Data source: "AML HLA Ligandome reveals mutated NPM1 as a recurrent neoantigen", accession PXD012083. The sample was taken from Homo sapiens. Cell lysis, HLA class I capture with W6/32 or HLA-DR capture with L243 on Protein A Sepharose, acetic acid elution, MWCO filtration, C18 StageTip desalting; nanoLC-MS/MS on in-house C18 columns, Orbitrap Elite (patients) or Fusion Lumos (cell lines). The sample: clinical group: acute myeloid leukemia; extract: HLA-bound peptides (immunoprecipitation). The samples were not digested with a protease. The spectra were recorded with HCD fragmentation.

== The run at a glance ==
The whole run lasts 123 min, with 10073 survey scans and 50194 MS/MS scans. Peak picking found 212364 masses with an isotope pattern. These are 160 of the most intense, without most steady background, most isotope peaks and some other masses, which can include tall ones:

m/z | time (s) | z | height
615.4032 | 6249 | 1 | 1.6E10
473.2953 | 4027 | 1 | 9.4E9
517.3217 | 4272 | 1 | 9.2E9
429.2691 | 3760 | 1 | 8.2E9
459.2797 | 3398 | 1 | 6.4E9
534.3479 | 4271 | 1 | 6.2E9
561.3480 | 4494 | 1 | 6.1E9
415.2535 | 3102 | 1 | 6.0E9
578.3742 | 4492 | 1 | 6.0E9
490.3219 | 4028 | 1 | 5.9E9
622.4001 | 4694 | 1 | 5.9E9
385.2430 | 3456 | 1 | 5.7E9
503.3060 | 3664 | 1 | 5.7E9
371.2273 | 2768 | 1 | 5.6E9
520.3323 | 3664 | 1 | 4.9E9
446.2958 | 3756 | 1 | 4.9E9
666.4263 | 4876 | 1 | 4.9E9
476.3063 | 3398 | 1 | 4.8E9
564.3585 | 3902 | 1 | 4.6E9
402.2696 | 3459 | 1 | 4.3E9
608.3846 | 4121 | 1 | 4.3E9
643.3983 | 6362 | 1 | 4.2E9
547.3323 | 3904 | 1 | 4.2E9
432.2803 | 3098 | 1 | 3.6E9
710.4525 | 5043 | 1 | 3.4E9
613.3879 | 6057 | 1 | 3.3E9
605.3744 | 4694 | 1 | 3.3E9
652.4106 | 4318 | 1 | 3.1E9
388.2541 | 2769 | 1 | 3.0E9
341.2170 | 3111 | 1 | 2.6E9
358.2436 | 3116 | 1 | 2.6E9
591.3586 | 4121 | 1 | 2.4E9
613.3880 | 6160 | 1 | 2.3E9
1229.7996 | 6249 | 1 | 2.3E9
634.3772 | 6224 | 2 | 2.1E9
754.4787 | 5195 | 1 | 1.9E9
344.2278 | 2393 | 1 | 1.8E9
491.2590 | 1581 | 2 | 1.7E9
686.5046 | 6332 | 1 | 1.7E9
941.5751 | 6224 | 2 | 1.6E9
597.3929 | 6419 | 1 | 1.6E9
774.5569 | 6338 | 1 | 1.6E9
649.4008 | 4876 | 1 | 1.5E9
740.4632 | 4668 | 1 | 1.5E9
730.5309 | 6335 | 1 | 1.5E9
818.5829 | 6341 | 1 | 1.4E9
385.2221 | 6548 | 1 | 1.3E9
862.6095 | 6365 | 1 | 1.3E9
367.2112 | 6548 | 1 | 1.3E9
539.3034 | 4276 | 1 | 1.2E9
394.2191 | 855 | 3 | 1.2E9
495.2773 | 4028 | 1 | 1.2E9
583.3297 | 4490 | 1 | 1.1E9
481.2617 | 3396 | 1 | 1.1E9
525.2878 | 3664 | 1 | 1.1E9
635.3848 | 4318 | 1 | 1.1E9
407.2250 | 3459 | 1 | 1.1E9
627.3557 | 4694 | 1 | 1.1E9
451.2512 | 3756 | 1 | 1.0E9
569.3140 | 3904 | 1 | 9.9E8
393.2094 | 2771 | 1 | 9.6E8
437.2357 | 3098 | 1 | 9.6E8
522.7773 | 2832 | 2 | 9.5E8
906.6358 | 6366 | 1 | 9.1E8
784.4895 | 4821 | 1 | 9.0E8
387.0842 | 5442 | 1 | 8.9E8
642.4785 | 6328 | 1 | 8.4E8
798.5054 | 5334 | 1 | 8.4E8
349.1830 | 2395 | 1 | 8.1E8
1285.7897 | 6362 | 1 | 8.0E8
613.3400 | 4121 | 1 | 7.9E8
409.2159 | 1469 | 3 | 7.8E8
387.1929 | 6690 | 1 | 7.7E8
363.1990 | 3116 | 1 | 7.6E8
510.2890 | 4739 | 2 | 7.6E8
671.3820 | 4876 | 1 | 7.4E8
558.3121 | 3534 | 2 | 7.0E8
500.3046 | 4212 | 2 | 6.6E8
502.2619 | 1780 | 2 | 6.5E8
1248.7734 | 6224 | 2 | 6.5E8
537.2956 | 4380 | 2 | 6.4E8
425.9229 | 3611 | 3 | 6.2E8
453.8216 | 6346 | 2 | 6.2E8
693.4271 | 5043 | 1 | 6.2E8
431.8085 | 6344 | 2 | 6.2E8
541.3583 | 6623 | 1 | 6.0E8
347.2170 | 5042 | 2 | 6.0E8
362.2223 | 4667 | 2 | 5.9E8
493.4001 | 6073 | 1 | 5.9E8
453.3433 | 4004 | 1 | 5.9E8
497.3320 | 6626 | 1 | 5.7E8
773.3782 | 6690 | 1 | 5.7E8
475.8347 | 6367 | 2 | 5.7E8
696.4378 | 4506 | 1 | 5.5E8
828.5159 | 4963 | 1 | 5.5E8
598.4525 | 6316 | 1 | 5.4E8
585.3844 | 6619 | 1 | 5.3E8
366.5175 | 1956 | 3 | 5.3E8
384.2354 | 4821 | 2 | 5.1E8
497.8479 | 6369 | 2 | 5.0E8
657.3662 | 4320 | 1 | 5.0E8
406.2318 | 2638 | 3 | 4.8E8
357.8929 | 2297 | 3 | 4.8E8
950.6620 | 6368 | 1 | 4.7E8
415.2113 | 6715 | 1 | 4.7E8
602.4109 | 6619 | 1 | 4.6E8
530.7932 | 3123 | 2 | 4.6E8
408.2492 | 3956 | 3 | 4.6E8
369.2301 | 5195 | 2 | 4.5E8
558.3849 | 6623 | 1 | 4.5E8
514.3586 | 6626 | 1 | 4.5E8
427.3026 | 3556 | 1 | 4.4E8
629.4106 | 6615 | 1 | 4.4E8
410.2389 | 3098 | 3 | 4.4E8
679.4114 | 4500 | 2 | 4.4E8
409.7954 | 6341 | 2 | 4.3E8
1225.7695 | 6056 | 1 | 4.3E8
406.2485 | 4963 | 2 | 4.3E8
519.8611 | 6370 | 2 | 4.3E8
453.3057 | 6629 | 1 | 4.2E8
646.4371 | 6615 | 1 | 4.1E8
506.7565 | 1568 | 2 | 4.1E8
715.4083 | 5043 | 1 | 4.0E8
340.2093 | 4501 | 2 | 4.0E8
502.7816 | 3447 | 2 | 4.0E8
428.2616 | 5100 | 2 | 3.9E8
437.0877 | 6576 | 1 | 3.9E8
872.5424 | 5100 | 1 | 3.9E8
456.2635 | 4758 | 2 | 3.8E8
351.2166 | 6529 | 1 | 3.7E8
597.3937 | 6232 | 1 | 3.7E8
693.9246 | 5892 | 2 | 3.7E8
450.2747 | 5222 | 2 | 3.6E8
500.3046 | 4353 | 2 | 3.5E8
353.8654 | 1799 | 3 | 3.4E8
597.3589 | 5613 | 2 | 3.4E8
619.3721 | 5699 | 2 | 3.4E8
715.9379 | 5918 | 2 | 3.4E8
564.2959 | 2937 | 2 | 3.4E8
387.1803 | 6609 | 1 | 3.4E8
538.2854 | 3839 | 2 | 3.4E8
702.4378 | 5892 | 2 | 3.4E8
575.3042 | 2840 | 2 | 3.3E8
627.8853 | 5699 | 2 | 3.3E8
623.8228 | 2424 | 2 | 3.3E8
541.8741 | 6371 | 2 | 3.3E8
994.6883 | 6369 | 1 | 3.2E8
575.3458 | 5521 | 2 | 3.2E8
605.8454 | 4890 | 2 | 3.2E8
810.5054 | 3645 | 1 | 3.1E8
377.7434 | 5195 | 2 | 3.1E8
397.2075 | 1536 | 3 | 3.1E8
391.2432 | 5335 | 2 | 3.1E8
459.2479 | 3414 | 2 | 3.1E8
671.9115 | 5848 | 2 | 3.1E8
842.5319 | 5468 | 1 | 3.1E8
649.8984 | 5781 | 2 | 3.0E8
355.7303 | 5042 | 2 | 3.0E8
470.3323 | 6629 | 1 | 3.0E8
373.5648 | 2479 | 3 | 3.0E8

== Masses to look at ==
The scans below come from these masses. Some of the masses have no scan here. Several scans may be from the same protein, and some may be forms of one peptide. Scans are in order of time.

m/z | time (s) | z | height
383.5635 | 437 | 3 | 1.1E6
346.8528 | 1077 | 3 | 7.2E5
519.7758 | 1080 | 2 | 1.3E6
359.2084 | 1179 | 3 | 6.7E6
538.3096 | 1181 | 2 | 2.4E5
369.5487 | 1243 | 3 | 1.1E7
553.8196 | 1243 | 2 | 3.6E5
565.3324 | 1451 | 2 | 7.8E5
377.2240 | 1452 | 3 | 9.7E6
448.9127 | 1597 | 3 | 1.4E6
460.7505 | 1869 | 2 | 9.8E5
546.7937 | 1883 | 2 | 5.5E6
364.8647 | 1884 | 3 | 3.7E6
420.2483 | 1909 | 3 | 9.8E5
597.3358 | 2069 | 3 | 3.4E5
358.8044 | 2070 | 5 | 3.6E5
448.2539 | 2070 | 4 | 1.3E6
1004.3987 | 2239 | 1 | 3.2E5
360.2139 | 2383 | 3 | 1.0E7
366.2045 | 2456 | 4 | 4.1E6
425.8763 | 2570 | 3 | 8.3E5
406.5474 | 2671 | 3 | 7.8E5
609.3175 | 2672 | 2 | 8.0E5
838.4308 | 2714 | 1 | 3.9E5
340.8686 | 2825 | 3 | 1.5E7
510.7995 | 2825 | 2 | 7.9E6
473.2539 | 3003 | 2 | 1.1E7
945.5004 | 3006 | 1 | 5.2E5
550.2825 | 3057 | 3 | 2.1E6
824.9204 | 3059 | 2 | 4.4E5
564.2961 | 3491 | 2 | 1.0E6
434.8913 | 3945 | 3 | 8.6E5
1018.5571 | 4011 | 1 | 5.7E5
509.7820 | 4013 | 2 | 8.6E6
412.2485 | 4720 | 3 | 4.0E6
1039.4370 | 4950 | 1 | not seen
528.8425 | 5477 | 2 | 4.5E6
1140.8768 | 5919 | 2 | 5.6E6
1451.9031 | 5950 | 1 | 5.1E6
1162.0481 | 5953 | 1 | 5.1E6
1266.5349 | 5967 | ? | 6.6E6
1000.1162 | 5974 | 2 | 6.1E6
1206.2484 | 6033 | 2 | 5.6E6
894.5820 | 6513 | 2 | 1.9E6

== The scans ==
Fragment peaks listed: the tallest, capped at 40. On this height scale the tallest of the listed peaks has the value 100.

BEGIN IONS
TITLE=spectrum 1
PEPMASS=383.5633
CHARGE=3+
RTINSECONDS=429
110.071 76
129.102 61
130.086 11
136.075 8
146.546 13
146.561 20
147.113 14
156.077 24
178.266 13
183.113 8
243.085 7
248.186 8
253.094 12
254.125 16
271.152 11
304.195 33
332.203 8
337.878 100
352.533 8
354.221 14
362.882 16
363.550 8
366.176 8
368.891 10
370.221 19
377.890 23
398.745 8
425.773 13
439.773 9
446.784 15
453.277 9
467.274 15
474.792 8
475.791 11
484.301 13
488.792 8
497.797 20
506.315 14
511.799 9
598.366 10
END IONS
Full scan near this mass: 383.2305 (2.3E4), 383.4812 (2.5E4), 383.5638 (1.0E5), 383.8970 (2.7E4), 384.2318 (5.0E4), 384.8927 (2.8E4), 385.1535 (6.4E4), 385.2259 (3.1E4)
Ions assigned: 156.077 is y1 +H | 439.773 is y7++ | 271.152 is b2 +NR | 370.221 is b3 +V | 467.274 is b4 +P | 446.784 is b7++ +LRR | 254.125 is b2-NH3 | 488.792 is b8-NH3++ | 377.890 is prec-NH3+++ | 110.071 is H immonium
Best candidate: NRVPLRRTH (0.98)
From: Large ribosomal subunit protein eL6 (RPL6, Q02878)

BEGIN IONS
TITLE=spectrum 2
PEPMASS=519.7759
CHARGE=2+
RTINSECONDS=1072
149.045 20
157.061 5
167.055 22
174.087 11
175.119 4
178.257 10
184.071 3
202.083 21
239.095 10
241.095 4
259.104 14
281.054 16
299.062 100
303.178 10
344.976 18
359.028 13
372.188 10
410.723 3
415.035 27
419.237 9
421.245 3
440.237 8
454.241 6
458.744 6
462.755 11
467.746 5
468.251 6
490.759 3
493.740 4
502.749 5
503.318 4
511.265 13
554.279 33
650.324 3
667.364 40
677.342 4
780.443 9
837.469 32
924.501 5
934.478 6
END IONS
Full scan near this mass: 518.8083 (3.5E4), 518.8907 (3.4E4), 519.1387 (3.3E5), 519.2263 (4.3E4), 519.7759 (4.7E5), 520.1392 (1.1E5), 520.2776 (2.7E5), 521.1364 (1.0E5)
Ions assigned: 175.119 is y1 +R | 303.178 is y2 +Q | 440.237 is y3 +H | 554.279 is y4 +N | 667.364 is y5 +I | 780.443 is y6 +L | 837.469 is y7 +G | 419.237 is y7++ | 924.501 is y8 +S | 462.755 is y8++ | 202.083 is b2 +NS | 259.104 is b3 +G | 372.188 is b4 +L | 410.723 is y7-NH3++ | 454.241 is y8-NH3++ | 184.071 is b2-H2O | 241.095 is b3-H2O | 174.087 is a2 | 511.265 is prec-NH3++
Best candidate: NSGLINHQR (0.99)
From: Zinc finger protein 24 (ZNF24, P17028)

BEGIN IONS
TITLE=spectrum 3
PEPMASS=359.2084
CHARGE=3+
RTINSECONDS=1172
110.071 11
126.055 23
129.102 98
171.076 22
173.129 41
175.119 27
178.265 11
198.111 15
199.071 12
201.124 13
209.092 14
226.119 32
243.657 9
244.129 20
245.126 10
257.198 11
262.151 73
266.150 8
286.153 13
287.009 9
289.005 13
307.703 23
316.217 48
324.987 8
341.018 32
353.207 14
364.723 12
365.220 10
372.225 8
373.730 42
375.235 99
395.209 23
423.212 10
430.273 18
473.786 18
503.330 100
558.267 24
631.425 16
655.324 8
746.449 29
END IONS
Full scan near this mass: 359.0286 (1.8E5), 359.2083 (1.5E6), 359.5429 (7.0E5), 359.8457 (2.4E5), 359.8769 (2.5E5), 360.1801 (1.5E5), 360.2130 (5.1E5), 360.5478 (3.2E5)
Ions assigned: 175.119 is y1 +R | 262.151 is y2 +S | 375.235 is y3 +I | 503.330 is y4 +K | 631.425 is y5 +K | 316.217 is y5++ | 746.449 is y6 +D | 373.730 is y6++ | 430.273 is y7++ +I | 473.786 is y8++ +S | 245.126 is y2-NH3 | 243.657 is y4-NH3++ | 307.703 is y5-NH3++ | 364.723 is y6-H2O++ | 365.220 is y6-NH3++ | 199.071 is b2-H2O | 353.207 is prec-H2O+++ | 173.129 is int SI-CO | 201.124 is int SI | 244.129 is int DK | 257.198 is int KK | 372.225 is int DKK
Best candidate: ESIDKKISR (0.99)
From: Charged multivesicular body protein 5 (CHMP5, Q9NZZ3)

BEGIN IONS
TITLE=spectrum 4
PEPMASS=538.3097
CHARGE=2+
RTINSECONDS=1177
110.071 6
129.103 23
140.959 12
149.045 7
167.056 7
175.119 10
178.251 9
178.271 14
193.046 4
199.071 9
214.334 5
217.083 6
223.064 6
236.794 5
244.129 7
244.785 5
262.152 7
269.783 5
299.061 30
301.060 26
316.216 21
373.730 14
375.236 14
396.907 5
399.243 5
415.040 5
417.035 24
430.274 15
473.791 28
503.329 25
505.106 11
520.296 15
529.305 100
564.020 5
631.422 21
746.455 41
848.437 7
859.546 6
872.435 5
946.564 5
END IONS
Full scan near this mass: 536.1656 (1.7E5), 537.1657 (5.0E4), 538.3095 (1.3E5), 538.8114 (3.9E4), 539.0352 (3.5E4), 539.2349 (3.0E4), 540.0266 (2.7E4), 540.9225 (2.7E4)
The same neutral mass as scan 3, at another charge and at about the same time. The peaks in common include scan 3's y3, y4, y5, y5++, y6, y6++, y7++ and y8++.
Ions assigned: 175.119 is y1 +R | 262.152 is y2 +S | 375.236 is y3 +I | 503.329 is y4 +K | 631.422 is y5 +K | 316.216 is y5++ | 746.455 is y6 +D | 373.730 is y6++ | 859.546 is y7 +I | 430.274 is y7++ | 946.564 is y8 +S | 473.791 is y8++ | 217.083 is b2 +ES | 199.071 is b2-H2O | 529.305 is prec-H2O++ | 244.129 is int DK
Best candidate: ESIDKKISR (0.99)
From: Charged multivesicular body protein 5 (CHMP5, Q9NZZ3)

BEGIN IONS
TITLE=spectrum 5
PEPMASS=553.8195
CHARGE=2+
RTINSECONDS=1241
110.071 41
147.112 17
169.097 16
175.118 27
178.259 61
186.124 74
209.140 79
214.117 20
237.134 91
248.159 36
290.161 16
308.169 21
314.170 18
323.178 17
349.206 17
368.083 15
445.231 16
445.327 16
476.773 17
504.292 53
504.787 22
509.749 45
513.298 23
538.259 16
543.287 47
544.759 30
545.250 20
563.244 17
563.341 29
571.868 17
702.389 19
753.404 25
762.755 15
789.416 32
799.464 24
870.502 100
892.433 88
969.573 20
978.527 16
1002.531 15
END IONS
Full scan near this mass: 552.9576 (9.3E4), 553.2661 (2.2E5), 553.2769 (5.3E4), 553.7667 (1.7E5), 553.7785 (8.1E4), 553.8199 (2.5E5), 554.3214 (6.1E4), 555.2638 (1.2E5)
Ions assigned: 147.112 is y1 +K | 248.159 is y2 +T | 349.206 is y3 +T | 563.341 is y5 +TI | 799.464 is y7 +HV | 870.502 is y8 +A | 969.573 is y9 +V | 237.134 is b2 +HV | 308.169 is b3 +A | 445.231 is b4 +H | 323.178 is b6++ +VT | 476.773 is y9-NH3++ | 290.161 is b3-H2O | 314.170 is b6-H2O++ | 209.140 is a2 | 110.071 is H immonium
Best candidate: HVAHVTITTK (0.99)
From: DNA mismatch repair protein Mlh1 (MLH1, P40692)

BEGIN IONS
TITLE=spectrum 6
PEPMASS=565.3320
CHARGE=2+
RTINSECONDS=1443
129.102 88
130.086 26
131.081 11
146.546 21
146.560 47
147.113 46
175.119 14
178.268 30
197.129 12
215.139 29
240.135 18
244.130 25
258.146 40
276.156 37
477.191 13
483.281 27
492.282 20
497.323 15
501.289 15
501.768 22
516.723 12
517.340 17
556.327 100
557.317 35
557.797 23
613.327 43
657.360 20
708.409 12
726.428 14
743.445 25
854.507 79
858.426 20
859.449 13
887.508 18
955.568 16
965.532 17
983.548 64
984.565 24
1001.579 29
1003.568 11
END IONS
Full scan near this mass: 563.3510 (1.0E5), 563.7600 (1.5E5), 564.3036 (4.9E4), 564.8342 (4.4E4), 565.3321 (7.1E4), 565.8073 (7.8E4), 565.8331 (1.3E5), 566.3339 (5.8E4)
Ions assigned: 147.113 is y1 +K | 276.156 is y2 +E | 517.340 is y4 +IK | 613.327 is b5 | 726.428 is b6 +I | 854.507 is b7 +K | 983.548 is b8 +E | 492.282 is b8++ | 129.102 is y1-H2O | 130.086 is y1-NH3 | 258.146 is y2-H2O | 708.409 is b6-H2O | 965.532 is b8-H2O | 483.281 is b8-H2O++ | 215.139 is a2 | 556.327 is prec-H2O++
Best candidate: EIVRDIKEK (0.80) or another sequence or form (0.20)
From: Actin, cytoplasmic 2 (ACTG1, P63261) (or a close relative), if the peptide is right

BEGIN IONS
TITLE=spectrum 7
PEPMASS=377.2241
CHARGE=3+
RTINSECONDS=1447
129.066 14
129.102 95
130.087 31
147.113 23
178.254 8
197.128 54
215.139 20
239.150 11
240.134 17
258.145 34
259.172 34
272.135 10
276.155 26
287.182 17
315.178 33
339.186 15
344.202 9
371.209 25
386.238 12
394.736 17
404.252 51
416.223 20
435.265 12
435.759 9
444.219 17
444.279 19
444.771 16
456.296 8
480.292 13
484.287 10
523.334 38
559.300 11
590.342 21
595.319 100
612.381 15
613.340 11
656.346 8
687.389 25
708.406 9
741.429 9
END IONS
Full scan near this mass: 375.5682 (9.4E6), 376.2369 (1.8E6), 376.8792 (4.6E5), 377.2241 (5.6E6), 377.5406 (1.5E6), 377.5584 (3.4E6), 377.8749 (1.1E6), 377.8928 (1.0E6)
Ions assigned: 147.113 is y1 +K | 276.155 is y2 +E | 404.252 is y3 +K | 259.172 is y4++ +I | 394.736 is y6++ +RD | 129.102 is y1-H2O | 130.087 is y1-NH3 | 258.145 is y2-H2O | 386.238 is y3-H2O | 435.265 is y7-H2O++ | 435.759 is y7-NH3++ | 480.292 is b4-H2O | 595.319 is b5-H2O | 708.406 is b6-H2O | 215.139 is a2 | 272.135 is int RD | 484.287 is int IVRD
Best candidate: EIVRDIKEK (0.90)
From: Actin, cytoplasmic 2 (ACTG1, P63261) (or a close relative)

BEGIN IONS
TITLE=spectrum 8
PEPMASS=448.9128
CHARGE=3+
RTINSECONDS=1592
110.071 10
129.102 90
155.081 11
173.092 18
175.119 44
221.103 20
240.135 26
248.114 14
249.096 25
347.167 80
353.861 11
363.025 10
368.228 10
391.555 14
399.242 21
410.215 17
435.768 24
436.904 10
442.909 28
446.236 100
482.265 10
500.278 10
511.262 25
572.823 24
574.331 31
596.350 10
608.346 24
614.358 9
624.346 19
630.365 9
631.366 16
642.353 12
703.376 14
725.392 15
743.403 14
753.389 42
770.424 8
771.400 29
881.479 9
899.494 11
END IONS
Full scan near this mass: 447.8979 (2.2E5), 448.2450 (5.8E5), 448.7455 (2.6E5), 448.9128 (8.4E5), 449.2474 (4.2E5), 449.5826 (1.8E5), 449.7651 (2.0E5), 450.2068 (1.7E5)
Ions assigned: 175.119 is y1 +R | 347.167 is y3 +GD | 446.236 is y4 +V | 574.331 is y5 +K | 703.376 is y6 +E | 572.823 is y10++ | 608.346 is y11++ +A | 642.353 is b6 | 771.400 is b7 +E | 899.494 is b8 +K | 410.215 is b4-H2O | 511.262 is b5-H2O | 624.346 is b6-H2O | 753.389 is b7-H2O | 881.479 is b8-H2O | 173.092 is a2 | 614.358 is a6 | 743.403 is a7 | 442.909 is prec-H2O+++
Best candidate: EAARTLEKVGDR (0.99)
From: Sterol regulatory element-binding protein 2 (SREBF2, Q12772)

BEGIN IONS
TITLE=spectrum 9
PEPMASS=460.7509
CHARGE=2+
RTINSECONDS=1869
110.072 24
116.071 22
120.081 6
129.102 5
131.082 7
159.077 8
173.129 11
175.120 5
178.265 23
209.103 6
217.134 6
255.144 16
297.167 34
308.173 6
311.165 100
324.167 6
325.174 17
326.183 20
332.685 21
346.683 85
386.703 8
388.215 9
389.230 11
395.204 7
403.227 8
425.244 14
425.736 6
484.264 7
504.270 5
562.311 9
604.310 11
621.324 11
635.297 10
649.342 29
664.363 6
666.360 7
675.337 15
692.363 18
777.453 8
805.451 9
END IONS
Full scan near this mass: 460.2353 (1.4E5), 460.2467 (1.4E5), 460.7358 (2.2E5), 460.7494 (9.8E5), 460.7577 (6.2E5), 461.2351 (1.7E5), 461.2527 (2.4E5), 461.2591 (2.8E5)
Ions assigned: 255.144 is y2 +HV | 326.183 is y3 +A | 562.311 is y5 +HV | 649.342 is y6 +S | 325.174 is y6++ | 159.077 is b2 +AS | 666.360 is b7 | 308.173 is y3-H2O | 131.082 is a2 | 324.167 is int SHV | 395.204 is int SHVA | 110.072 is H immonium
Best candidate: ASISHVAHV (0.99)
From: DNA mismatch repair protein Mlh1 (MLH1, P40692)

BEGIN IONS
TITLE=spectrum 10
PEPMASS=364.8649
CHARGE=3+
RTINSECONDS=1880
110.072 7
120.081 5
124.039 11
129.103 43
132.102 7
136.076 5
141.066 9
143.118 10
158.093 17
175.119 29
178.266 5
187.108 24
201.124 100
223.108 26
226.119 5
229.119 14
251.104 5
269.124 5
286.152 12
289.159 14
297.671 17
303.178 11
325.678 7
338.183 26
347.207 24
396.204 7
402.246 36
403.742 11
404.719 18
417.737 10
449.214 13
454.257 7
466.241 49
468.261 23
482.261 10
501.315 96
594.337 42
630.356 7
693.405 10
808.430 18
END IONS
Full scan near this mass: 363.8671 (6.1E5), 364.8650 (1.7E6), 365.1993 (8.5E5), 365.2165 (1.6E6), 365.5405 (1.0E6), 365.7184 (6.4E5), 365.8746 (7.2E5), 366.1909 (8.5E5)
Ions assigned: 175.119 is y1 +R | 338.183 is y2 +Y | 466.241 is y3 +Q | 594.337 is y4 +K | 297.671 is y4++ | 693.405 is y5 +V | 347.207 is y5++ | 808.430 is y6 +D | 404.719 is y6++ | 454.257 is y7++ +V | 449.214 is y3-NH3 | 289.159 is y4-NH3++ | 396.204 is y6-NH3++ | 158.093 is a2 | 136.076 is Y immonium
Best candidate: NAVDVKQYR (0.99)
From: Folliculin-interacting protein 1 (FNIP1, Q8TF40)

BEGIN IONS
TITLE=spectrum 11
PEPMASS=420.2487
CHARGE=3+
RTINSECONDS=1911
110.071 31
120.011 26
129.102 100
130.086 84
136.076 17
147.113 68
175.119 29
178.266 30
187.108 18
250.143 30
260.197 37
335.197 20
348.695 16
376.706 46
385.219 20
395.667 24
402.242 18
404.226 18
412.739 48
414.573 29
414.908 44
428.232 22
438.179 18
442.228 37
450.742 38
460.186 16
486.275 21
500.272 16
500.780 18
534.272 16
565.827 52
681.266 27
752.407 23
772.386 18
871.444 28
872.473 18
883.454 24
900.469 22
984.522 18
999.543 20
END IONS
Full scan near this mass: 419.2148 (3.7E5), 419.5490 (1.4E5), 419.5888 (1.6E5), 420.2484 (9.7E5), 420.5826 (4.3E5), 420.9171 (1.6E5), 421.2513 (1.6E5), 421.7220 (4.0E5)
Ions assigned: 147.113 is y1 +K | 260.197 is y2 +L | 565.827 is y9++ | 385.219 is b6++ | 900.469 is b7 +M | 450.742 is b7++ | 999.543 is b8 +V | 500.272 is b8++ | 129.102 is y1-H2O | 130.086 is y1-NH3 | 752.407 is b6-NH3 | 376.706 is b6-NH3++ | 883.454 is b7-NH3 | 442.228 is b7-NH3++ | 872.473 is a7 | 414.573 is prec-NH3+++ | 414.908 is prec-NH3+++ iso1
Best candidate: KLRQENMVLK (0.95)
From: Sterol regulatory element-binding protein 2 (SREBF2, Q12772)

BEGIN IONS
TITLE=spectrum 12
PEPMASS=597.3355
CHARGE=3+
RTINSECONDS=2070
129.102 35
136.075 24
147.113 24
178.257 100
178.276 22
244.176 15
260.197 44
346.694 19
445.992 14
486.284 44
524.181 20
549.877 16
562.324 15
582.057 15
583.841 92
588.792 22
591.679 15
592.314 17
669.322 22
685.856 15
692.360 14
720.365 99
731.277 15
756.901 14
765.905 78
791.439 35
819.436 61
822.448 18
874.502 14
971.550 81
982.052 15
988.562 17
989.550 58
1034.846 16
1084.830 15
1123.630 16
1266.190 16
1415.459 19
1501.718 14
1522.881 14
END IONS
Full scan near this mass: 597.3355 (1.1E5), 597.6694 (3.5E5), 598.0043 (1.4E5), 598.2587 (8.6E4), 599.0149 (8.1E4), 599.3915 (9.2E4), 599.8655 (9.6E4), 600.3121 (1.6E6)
Ions assigned: 147.113 is y1 +K | 260.197 is y2 +L | 874.502 is y7 | 971.550 is y8 +P | 486.284 is y8++ | 720.365 is b6 | 819.436 is b7 +V | 765.905 is b13++ | 822.448 is b14++ +L | 129.102 is y1-H2O | 756.901 is b13-H2O++ | 791.439 is a7 | 136.075 is Y immonium
Best candidate: SLREAYVPSKQRDLK (0.90)
From: Coronin-1B (CORO1B, Q9BR76)

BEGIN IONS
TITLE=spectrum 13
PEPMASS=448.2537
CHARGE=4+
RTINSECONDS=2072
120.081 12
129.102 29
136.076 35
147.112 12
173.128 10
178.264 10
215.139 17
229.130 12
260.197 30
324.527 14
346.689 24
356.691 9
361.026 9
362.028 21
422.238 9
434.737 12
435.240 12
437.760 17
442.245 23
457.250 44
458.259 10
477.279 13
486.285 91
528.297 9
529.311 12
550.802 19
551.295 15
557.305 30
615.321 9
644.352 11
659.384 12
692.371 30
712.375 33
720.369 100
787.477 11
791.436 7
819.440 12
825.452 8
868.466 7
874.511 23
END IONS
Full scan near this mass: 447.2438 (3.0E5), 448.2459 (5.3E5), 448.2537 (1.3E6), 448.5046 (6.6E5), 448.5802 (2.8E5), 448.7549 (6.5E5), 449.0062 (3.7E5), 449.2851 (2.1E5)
Same neutral mass as scan 12, at another charge and at about the same time. Recurring here: that scan's b6, b7, y1, y2, y7 and y8++.
Ions assigned: 147.112 is y1 +K | 260.197 is y2 +L | 659.384 is y5 +QRD | 787.477 is y6 +K | 874.511 is y7 +S | 437.760 is y7++ | 486.285 is y8++ +P | 324.527 is y8+++ | 557.305 is b5 | 720.369 is b6 +Y | 819.440 is b7 +V | 129.102 is y1-H2O | 477.279 is y8-H2O++ | 644.352 is y11-NH3++ | 173.128 is a2 | 529.311 is a5 | 692.371 is a6 | 791.436 is a7 | 712.375 is int PSKQRD | 136.076 is Y immonium
Best candidate: SLREAYVPSKQRDLK (0.99)
From: Coronin-1B (CORO1B, Q9BR76)

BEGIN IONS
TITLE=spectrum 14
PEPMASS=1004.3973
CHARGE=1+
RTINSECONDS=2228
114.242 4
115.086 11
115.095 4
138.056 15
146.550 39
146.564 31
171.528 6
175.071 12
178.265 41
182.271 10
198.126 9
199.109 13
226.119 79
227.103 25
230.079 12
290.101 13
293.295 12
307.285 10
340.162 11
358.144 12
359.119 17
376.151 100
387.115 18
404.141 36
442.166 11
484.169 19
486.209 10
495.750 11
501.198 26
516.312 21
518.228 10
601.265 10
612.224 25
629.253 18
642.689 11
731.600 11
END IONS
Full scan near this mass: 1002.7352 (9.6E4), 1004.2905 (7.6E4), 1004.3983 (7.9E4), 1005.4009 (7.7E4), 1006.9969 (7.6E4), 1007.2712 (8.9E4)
Ions assigned: 376.151 is y3 +PEM | 601.265 is y5 +PQ | 175.071 is b2 +SS | 290.101 is b3 +D | 404.141 is b4 +N | 501.198 is b5 +P | 629.253 is b6 +Q | 358.144 is y3-H2O | 387.115 is b4-NH3 | 484.169 is b5-NH3 | 612.224 is b6-NH3 | 340.162 is int NPQ
Best candidate: SSDNPQPEM (0.99)
From: Segment polarity protein dishevelled homolog DVL-2 (DVL2, O14641)

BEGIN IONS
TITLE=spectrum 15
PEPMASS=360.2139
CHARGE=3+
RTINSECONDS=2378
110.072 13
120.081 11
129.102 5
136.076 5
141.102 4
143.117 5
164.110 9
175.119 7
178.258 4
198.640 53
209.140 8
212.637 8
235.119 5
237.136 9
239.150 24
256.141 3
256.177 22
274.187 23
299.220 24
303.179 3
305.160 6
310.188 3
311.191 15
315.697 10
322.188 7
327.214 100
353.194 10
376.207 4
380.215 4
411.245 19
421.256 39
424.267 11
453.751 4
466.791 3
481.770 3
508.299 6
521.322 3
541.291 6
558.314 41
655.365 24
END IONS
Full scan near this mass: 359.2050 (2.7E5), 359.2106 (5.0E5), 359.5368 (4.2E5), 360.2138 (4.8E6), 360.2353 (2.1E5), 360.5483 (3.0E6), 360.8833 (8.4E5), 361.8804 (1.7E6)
Ions assigned: 322.188 is y2 +RF | 421.256 is y3 +V | 558.314 is y4 +H | 655.365 is y5 +P | 256.177 is b2 +VR | 327.214 is b3 +A | 164.110 is b3++ | 424.267 is b4 +P | 212.637 is b4++ | 521.322 is b5 +P | 305.160 is y2-NH3 | 541.291 is y4-NH3 | 481.770 is y8-NH3++ | 239.150 is b2-NH3 | 310.188 is b3-NH3 | 299.220 is a3 | 209.140 is int HV-CO | 235.119 is int PH | 237.136 is int HV | 110.072 is H immonium | 120.081 is F immonium
Best candidate: VRAPPHVRF (0.99)
From: Carbohydrate sulfotransferase 14 (CHST14, Q8NCH0)

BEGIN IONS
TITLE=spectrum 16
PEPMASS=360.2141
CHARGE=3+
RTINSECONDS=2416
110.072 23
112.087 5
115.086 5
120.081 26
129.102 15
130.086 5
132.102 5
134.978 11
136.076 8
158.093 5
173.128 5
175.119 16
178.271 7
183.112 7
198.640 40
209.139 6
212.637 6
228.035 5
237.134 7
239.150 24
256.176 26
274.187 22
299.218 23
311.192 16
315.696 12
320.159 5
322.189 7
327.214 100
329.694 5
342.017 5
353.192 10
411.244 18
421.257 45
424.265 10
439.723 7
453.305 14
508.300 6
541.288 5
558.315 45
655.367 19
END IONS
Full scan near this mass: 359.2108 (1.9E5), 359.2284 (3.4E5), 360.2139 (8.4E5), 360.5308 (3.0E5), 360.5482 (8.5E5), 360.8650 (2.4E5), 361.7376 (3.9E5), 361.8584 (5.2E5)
Same precursor as scan 15. The peaks in common include that scan's b2, b3, b4, b4++, y2, y3, y4 and y5.
Ions assigned: 322.189 is y2 +RF | 421.257 is y3 +V | 558.315 is y4 +H | 655.367 is y5 +P | 256.176 is b2 +VR | 327.214 is b3 +A | 424.265 is b4 +P | 212.637 is b4++ | 329.694 is b6++ +PH | 541.288 is y4-NH3 | 239.150 is b2-NH3 | 120.081 is b2-NH3++ | 299.218 is a3 | 209.139 is int HV-CO | 237.134 is int HV | 110.072 is H immonium | 112.087 is R-NH3 immonium
Best candidate: VRAPPHVRF (0.99)
From: Carbohydrate sulfotransferase 14 (CHST14, Q8NCH0)

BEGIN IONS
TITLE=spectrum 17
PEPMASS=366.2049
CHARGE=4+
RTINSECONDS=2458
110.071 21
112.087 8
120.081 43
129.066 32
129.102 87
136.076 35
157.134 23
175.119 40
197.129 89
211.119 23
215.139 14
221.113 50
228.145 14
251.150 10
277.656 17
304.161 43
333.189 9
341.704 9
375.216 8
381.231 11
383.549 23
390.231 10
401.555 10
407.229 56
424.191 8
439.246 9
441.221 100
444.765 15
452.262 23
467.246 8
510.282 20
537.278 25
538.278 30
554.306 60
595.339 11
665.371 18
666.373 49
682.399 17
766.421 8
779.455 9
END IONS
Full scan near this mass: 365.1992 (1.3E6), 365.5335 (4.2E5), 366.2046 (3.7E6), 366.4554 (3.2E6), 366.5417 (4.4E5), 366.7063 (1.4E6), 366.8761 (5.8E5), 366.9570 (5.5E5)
Ions assigned: 175.119 is y1 +R | 304.161 is y2 +E | 441.221 is y3 +H | 221.113 is y3++ | 554.306 is y4 +L | 277.656 is y4++ | 682.399 is y5 +K | 341.704 is y5++ | 383.549 is y8+++ +RFY | 407.229 is y9+++ +A | 424.191 is y3-NH3 | 537.278 is y4-NH3 | 665.371 is y5-NH3 | 333.189 is y5-NH3++ | 452.262 is b4-H2O | 215.139 is a2 | 228.145 is int AR | 251.150 is int LH | 375.216 is int ARF | 538.278 is int ARFY | 595.339 is int RFYK | 110.071 is H immonium | 112.087 is R-NH3 immonium | 120.081 is F immonium | 136.076 is Y immonium
Best candidate: EIARFYKLHER (0.99)
From: Coronin-1B (CORO1B, Q9BR76) (or a close relative)

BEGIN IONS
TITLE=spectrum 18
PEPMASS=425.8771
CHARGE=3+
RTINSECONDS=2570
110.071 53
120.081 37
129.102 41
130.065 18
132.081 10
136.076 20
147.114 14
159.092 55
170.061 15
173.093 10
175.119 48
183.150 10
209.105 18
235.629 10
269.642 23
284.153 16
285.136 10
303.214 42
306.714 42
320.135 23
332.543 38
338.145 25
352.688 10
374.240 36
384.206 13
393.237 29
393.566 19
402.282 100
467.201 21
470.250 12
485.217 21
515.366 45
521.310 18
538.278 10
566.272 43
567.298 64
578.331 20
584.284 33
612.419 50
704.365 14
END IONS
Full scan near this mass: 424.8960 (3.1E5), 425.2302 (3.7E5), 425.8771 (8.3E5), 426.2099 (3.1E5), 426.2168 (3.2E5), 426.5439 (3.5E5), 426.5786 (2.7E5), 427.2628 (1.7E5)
Ions assigned: 175.119 is y1 +R | 470.250 is y4 +HAS | 235.629 is y4++ | 567.298 is y5 +P | 284.153 is y5++ | 704.365 is y6 +H | 352.688 is y6++ | 110.071 is H immonium | 159.092 is W immonium
Best candidate: WAWQHPHASR (0.90)
From: Structure-specific endonuclease subunit SLX1 (SLX1A, Q9BQ83)

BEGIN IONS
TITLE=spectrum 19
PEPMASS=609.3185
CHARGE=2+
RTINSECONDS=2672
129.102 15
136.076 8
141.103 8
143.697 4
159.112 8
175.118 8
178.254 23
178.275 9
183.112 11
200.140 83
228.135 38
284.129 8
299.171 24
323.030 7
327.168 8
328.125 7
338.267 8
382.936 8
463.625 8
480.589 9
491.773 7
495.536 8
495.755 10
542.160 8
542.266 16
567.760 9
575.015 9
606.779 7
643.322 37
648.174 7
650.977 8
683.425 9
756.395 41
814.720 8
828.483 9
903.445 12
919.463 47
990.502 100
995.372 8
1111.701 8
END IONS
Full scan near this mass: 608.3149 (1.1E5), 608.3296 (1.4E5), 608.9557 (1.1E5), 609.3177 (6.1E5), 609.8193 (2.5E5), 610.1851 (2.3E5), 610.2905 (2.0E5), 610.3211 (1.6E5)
Ions assigned: 175.118 is y1 +R | 542.266 is y4 +HTE | 643.322 is y5 +T | 756.395 is y6 +L | 919.463 is y7 +Y | 990.502 is y8 +A | 495.755 is y8++ | 228.135 is b2 +NI | 299.171 is b3 +A | 200.140 is a2 | 136.076 is Y immonium
Best candidate: NIAYLTHTER (0.99)
From: Tuftelin-interacting protein 11 (TFIP11, Q9UBB9)

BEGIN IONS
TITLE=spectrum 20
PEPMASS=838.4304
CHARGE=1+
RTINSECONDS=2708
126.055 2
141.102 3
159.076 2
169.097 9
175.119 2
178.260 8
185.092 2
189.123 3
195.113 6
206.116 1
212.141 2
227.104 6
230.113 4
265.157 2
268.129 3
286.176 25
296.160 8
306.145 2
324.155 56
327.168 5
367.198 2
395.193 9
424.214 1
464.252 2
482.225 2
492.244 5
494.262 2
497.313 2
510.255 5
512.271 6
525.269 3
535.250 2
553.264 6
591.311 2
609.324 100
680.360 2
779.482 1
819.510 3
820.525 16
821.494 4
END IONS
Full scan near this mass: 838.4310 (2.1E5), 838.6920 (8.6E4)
Ions assigned: 189.123 is y2 +AV | 286.176 is y3 +P | 512.271 is y5 +PE | 609.324 is y6 +P | 680.360 is y7 +A | 159.076 is b2 +SA | 230.113 is b3 +A | 327.168 is b4 +P | 424.214 is b5 +P | 553.264 is b6 +E | 494.262 is y5-H2O | 591.311 is y6-H2O | 535.250 is b6-H2O | 525.269 is a6 | 141.102 is int AP-CO | 169.097 is int AP | 195.113 is int PP | 227.104 is int PE | 306.145 is int PPE-H2O | 324.155 is int PPE | 395.193 is int APPE | 492.244 is int PPEPA
Best candidate: SAAPPEPAV (0.99)
From: Zinc finger protein 296 (ZNF296, Q8WUU4)

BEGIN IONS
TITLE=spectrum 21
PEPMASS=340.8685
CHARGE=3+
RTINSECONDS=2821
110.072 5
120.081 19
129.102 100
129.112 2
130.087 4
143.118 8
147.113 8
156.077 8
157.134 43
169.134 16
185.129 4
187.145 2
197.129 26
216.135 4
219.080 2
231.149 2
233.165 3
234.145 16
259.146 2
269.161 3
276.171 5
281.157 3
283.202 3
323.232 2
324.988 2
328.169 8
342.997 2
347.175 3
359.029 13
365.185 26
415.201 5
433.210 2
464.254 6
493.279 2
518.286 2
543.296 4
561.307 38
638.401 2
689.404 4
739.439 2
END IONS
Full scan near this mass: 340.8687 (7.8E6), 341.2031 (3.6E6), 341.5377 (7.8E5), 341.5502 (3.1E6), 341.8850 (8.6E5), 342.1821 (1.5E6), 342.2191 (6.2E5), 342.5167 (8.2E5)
Ions assigned: 147.113 is y1 +K | 234.145 is y2 +S | 365.185 is y3 +M | 464.254 is y4 +V | 561.307 is y5 +P | 281.157 is y5++ | 689.404 is y6 +K | 185.129 is b2 +AI | 129.102 is y1-H2O | 130.087 is y1-NH3 | 216.135 is y2-H2O | 347.175 is y3-H2O | 543.296 is y5-H2O | 638.401 is b6-H2O | 157.134 is a2 | 169.134 is int PV-CO | 197.129 is int PV | 219.080 is int MS | 276.171 is int FK | 328.169 is int PVM | 415.201 is int PVMS | 120.081 is F immonium
Best candidate: AIFKPVMSK (0.99)
From: Histone deacetylase 1 (HDAC1, Q13547)

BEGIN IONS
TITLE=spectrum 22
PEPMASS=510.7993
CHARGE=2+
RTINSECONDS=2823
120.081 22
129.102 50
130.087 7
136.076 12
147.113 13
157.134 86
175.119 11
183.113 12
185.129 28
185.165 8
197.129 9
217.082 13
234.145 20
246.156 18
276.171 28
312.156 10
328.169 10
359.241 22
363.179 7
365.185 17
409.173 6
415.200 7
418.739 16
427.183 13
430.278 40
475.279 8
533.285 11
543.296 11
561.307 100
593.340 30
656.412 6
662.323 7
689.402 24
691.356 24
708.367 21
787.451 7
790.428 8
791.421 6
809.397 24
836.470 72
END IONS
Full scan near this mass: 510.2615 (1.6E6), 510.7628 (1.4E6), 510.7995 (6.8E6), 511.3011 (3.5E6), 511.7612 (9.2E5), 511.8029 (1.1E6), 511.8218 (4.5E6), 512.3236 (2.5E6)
Same neutral mass as scan 21, at another charge and at about the same time. Recurring here: that scan's b2, y1, y2, y3, y5 and y6.
Ions assigned: 147.113 is y1 +K | 234.145 is y2 +S | 365.185 is y3 +M | 561.307 is y5 +PV | 689.402 is y6 +K | 836.470 is y7 +F | 418.739 is y7++ | 475.279 is y8++ +I | 185.129 is b2 +AI | 656.412 is b6 | 787.451 is b7 +M | 129.102 is y1-H2O | 130.087 is y1-NH3 | 543.296 is y5-H2O | 157.134 is a2 | 197.129 is int PV | 276.171 is int FK | 328.169 is int PVM | 415.200 is int PVMS | 120.081 is F immonium
Best candidate: AIFKPVMSK (0.99)
From: Histone deacetylase 1 (HDAC1, Q13547)

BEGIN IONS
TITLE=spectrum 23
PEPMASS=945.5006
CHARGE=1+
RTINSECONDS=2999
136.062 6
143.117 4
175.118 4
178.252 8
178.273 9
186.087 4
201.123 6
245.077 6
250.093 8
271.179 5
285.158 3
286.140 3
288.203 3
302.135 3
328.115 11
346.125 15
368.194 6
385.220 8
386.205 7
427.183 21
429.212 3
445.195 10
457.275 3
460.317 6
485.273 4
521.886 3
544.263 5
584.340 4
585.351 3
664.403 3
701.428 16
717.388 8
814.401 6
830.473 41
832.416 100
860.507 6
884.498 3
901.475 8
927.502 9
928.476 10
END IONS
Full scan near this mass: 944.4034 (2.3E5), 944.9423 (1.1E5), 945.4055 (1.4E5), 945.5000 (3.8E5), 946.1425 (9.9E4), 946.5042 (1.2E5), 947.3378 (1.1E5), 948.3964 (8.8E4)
Ions assigned: 288.203 is y2 +RI | 701.428 is y6 | 830.473 is y7 +E | 245.077 is b2 +DE | 346.125 is b3 +T | 445.195 is b4 +V | 544.263 is b5 +V | 814.401 is b7 +NR | 427.183 is b4-H2O | 928.476 is prec-NH3
Best candidate: DETVVNRI (0.99)
From: DNA mismatch repair protein Mlh1 (MLH1, P40692)

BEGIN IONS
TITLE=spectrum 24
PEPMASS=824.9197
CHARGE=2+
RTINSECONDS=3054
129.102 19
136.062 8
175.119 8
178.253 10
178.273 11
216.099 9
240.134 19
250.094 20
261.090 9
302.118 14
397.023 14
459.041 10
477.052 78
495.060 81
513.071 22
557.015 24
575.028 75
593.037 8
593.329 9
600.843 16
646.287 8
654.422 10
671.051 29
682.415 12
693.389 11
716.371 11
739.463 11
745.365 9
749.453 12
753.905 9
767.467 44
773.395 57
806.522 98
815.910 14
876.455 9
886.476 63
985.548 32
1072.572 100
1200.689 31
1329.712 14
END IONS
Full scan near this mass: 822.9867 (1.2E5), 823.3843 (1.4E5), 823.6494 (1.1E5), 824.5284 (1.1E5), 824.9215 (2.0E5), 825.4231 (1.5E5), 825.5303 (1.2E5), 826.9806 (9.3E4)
Ions assigned: 175.119 is y1 +R | 716.371 is y6 | 773.395 is y7 +G | 886.476 is y8 +L | 985.548 is y9 +V | 1072.572 is y10 +S | 1200.689 is y11 +K | 600.843 is y11++ | 1329.712 is y12 +E | 876.455 is b8 | 302.118 is b3-H2O | 646.287 is b6-H2O | 745.365 is b7-H2O | 815.910 is prec-H2O++
Best candidate: STMEKSVLGGQDQLR (0.99)
From: WD repeat-containing protein 18 (WDR18, Q9BV38)

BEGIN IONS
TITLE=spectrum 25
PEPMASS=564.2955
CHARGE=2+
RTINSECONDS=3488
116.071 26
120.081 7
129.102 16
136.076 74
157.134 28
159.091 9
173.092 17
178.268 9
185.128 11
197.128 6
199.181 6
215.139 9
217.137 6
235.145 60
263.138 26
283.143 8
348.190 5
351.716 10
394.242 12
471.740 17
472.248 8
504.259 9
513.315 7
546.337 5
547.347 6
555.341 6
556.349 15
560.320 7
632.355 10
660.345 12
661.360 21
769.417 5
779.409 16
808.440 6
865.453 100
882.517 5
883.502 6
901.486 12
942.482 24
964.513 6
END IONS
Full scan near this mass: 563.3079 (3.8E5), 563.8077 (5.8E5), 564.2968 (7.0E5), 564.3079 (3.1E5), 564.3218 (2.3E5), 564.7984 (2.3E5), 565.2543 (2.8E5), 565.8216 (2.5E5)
Ions assigned: 560.320 is y5 | 661.360 is y6 +T | 808.440 is y7 +F | 865.453 is y8 +G | 964.513 is y9 +V | 263.138 is b2 +YV | 235.145 is a2 | 173.092 is int TA | 348.190 is int FTV | 120.081 is F immonium | 136.076 is Y immonium
Best candidate: YVGFTVNTAR (0.99)
From: Structure-specific endonuclease subunit SLX1 (SLX1A, Q9BQ83)

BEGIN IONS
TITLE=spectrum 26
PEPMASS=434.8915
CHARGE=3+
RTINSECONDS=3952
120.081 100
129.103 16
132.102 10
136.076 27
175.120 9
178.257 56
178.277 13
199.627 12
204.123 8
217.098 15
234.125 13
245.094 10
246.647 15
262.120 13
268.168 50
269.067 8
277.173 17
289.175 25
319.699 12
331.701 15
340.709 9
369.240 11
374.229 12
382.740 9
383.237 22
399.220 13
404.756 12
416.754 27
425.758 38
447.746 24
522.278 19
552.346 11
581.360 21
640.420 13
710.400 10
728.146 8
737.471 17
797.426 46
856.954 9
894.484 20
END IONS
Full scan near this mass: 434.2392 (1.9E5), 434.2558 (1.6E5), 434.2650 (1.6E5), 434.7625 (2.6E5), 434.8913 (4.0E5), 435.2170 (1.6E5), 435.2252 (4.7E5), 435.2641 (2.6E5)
Ions assigned: 175.120 is y1 +R | 581.360 is y5 | 710.400 is y6 +E | 797.426 is y7 +S | 399.220 is y7++ | 894.484 is y8 +P | 447.746 is y8++ | 262.120 is b2 +FN | 245.094 is b2-NH3 | 234.125 is a2 | 120.081 is F immonium
Best candidate: FNFPSEGHLVR (0.99)
From: Dynein axonemal assembly factor 9 (DNAAF9, Q5TEA3)

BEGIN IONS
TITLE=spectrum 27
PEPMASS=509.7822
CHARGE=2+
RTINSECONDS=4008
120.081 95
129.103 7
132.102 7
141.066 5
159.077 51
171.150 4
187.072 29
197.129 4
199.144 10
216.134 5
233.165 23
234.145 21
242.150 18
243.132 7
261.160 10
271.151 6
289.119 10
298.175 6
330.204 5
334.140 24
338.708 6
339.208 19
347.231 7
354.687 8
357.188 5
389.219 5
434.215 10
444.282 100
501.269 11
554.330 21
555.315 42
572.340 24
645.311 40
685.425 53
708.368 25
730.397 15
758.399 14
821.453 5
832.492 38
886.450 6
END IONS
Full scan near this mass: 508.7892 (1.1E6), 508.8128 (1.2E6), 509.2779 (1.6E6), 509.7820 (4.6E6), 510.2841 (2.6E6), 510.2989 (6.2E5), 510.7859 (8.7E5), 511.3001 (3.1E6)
Ions assigned: 234.145 is y2 +SK | 347.231 is y3 +L | 444.282 is y4 +P | 572.340 is y5 +Q | 685.425 is y6 +L | 832.492 is y7 +F | 187.072 is b2 +DA | 334.140 is b3 +F | 129.103 is y1-H2O | 216.134 is y2-H2O | 330.204 is y3-NH3 | 554.330 is y5-H2O | 555.315 is y5-NH3 | 159.077 is a2 | 501.269 is prec-NH3++ | 233.165 is int FL-CO | 242.150 is int LQ | 261.160 is int FL | 298.175 is int PLS | 389.219 is int FLQ | 120.081 is F immonium
Best candidate: DAFLQPLSK (0.99)
From: DNA mismatch repair protein Mlh1 (MLH1, P40692)

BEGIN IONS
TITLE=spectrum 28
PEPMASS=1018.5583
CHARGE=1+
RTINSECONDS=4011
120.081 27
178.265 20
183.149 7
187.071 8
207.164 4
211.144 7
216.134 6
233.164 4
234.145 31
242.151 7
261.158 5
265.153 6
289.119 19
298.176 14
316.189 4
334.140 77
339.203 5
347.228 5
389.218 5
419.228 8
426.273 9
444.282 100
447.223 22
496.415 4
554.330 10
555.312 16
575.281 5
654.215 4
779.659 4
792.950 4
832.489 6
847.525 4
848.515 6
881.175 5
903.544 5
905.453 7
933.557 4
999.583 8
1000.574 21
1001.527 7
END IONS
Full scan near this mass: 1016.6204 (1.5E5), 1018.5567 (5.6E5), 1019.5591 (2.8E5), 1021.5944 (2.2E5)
The same neutral mass as scan 27, in a different charge state and at about the same time. Shared peaks include that scan's b2, b3, y2, y3, y4 and y7.
Ions assigned: 234.145 is y2 +SK | 347.228 is y3 +L | 444.282 is y4 +P | 832.489 is y7 +FLQ | 187.071 is b2 +DA | 334.140 is b3 +F | 447.223 is b4 +L | 575.281 is b5 +Q | 216.134 is y2-H2O | 426.273 is y4-H2O | 554.330 is y5-H2O | 555.312 is y5-NH3 | 419.228 is a4 | 1001.527 is prec-NH3 | 183.149 is int PL-CO | 211.144 is int PL | 233.164 is int FL-CO | 242.151 is int LQ | 261.158 is int FL | 298.176 is int PLS | 339.203 is int LQP | 389.218 is int FLQ | 120.081 is F immonium
Best candidate: DAFLQPLSK (0.99)
From: DNA mismatch repair protein Mlh1 (MLH1, P40692)

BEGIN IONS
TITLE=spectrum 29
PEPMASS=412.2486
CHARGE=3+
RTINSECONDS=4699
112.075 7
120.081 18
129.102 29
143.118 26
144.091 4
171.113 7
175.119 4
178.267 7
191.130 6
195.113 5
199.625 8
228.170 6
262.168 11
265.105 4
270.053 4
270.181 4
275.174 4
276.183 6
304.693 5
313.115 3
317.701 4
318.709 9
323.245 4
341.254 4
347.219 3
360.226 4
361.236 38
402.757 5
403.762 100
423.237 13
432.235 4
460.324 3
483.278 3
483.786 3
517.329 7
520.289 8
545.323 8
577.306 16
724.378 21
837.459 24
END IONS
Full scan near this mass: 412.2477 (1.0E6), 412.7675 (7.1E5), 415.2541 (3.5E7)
Ions assigned: 175.119 is y1 +R | 423.237 is y3 +FT | 520.289 is y4 +P | 577.306 is y5 +G | 724.378 is y6 +F | 837.459 is y7 +L | 483.278 is y8++ +K | 171.113 is b2 +AV | 270.181 is b3 +V | 191.130 is b4-NH3++ | 143.118 is a2 | 341.254 is int VKL | 120.081 is F immonium
Best candidate: AVVKLFGPFTR (0.99)
From: Cytochrome b-245 light chain (CYBA, P13498)

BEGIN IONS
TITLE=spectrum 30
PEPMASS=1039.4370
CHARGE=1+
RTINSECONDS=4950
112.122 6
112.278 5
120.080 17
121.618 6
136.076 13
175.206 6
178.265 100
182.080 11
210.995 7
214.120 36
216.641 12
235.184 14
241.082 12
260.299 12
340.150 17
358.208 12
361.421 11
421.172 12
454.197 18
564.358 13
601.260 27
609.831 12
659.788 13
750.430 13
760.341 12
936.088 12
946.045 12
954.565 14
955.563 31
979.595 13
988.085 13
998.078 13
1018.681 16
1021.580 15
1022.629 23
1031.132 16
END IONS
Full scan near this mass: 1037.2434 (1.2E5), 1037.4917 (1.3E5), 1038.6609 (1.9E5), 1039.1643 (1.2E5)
Ions assigned: 182.080 is y1 +Y | 241.082 is b2 +(-17.03)-QE | 340.150 is b3 +V | 454.197 is b4 +N | 601.260 is b5 +F | 421.172 is y3-H2O | 120.080 is F immonium | 136.076 is Y immonium
Best candidate: (-17.03)-QEVNFQEY (0.99)
From: Protein S100-A6 (S100A6, P06703)

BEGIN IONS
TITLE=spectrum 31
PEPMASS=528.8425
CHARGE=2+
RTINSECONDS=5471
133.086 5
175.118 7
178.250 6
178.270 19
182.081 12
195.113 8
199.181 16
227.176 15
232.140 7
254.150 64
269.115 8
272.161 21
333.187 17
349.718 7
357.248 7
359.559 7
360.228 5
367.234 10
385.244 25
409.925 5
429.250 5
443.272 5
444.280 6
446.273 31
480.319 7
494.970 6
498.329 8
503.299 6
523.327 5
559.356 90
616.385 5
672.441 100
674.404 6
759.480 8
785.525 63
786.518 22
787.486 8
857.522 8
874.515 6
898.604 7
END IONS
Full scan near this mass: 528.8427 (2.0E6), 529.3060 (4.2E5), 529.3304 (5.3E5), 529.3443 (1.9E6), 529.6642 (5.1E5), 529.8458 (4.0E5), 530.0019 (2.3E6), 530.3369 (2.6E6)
Ions assigned: 175.118 is y1 +R | 232.140 is y2 +G | 333.187 is y3 +T | 446.273 is y4 +L | 559.356 is y5 +I | 672.441 is y6 +I | 785.525 is y7 +L | 898.604 is y8 +I | 272.161 is b3 +GTI | 385.244 is b4 +L | 498.329 is b5 +I | 429.250 is y4-NH3 | 254.150 is b3-H2O | 367.234 is b4-H2O | 480.319 is b5-H2O | 357.248 is a4 | 199.181 is int IL-CO | 227.176 is int IL
Best candidate: GTILIILTGR (0.99)
From: Large ribosomal subunit protein eL6 (RPL6, Q02878)

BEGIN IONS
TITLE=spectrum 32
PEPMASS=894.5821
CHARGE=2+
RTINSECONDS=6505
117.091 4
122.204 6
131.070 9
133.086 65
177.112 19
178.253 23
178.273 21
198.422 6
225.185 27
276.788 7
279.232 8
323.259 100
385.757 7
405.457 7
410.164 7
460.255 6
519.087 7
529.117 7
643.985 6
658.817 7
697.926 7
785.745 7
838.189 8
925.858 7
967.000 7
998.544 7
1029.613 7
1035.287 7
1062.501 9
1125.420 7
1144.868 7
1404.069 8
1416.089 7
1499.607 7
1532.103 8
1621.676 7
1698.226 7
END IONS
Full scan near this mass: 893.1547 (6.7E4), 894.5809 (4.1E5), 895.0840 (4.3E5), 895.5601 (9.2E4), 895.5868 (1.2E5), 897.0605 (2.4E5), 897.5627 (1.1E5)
Ions assigned: no assignments
Best candidate: unidentified

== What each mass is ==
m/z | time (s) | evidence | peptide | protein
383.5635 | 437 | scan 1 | NRVPLRRTH | RPL6
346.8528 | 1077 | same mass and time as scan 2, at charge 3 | NSGLINHQR | ZNF24
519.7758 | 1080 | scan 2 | NSGLINHQR | ZNF24
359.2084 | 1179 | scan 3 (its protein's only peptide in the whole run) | ESIDKKISR | CHMP5 (rests on one peptide)
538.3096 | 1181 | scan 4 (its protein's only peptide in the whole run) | ESIDKKISR | CHMP5 (rests on one peptide)
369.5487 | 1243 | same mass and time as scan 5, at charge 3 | HVAHVTITTK | MLH1
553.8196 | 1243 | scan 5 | HVAHVTITTK | MLH1
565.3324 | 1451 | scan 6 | EIVRDIKEK (uncertain) | ACTG1 (or a close relative), if the peptide is right
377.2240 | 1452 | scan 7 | EIVRDIKEK | ACTG1 (or a close relative)
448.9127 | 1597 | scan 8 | EAARTLEKVGDR | SREBF2
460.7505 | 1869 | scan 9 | ASISHVAHV | MLH1
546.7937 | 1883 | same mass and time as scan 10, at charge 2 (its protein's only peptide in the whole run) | NAVDVKQYR | FNIP1 (rests on one peptide)
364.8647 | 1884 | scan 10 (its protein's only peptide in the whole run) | NAVDVKQYR | FNIP1 (rests on one peptide)
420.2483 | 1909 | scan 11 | KLRQENMVLK | SREBF2
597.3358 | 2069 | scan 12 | SLREAYVPSKQRDLK | CORO1B
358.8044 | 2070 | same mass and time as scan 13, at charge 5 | SLREAYVPSKQRDLK | CORO1B
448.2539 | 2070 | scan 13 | SLREAYVPSKQRDLK | CORO1B
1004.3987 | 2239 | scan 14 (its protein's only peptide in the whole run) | SSDNPQPEM | DVL2 (rests on one peptide)
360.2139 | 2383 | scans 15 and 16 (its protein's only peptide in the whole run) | VRAPPHVRF | CHST14 (rests on one peptide)
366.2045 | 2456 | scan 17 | EIARFYKLHER | CORO1B (or a close relative)
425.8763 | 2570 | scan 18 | WAWQHPHASR | SLX1A
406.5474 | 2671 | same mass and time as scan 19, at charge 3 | NIAYLTHTER | TFIP11
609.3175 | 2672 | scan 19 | NIAYLTHTER | TFIP11
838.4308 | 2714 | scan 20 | SAAPPEPAV | ZNF296
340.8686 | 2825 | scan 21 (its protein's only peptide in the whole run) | AIFKPVMSK | HDAC1 (rests on one peptide)
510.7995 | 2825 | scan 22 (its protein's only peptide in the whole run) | AIFKPVMSK | HDAC1 (rests on one peptide)
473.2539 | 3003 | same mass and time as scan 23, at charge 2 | DETVVNRI | MLH1
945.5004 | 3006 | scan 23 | DETVVNRI | MLH1
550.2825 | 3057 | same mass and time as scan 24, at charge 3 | STMEKSVLGGQDQLR | WDR18
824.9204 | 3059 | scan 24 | STMEKSVLGGQDQLR | WDR18
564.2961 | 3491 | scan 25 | YVGFTVNTAR | SLX1A
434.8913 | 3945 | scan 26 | FNFPSEGHLVR | DNAAF9
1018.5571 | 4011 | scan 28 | DAFLQPLSK | MLH1
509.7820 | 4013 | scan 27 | DAFLQPLSK | MLH1
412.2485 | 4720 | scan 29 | AVVKLFGPFTR | CYBA
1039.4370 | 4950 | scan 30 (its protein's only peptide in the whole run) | (-17.03)-QEVNFQEY | S100A6 (rests on one peptide)
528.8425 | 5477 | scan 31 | GTILIILTGR | RPL6
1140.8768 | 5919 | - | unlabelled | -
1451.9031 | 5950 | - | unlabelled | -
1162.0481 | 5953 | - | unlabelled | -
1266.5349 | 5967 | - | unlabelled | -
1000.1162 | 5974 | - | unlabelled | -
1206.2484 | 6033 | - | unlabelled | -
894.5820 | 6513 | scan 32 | unlabelled | -

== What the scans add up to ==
- Scans 1 and 31: 2 peptides of Large ribosomal subunit protein eL6 (RPL6, Q02878). These scans cover residues 147-156 and 182-190 of its 288 residues.
- Scans 5, 9, 23, 27 and 28: 4 peptides of DNA mismatch repair protein Mlh1 (MLH1, P40692). These scans cover residues 12-19, 105-118 and 394-402 of its 756 residues.
- Scans 8 and 11: 2 peptides of Sterol regulatory element-binding protein 2 (SREBF2, Q12772). These scans cover residues 386-395 and 1108-1119 of its 1141 residues.
- Scans 12, 13 and 17: 2 peptides of Coronin-1B (CORO1B, Q9BR76). These scans cover residues 333-343 and 391-405 of its 489 residues. 1 of the peptides could also come from a close relative.
- Scans 18 and 25: 2 peptides of Structure-specific endonuclease subunit SLX1 (SLX1A, Q9BQ83). These scans cover residues 31-40 and 83-92 of its 275 residues.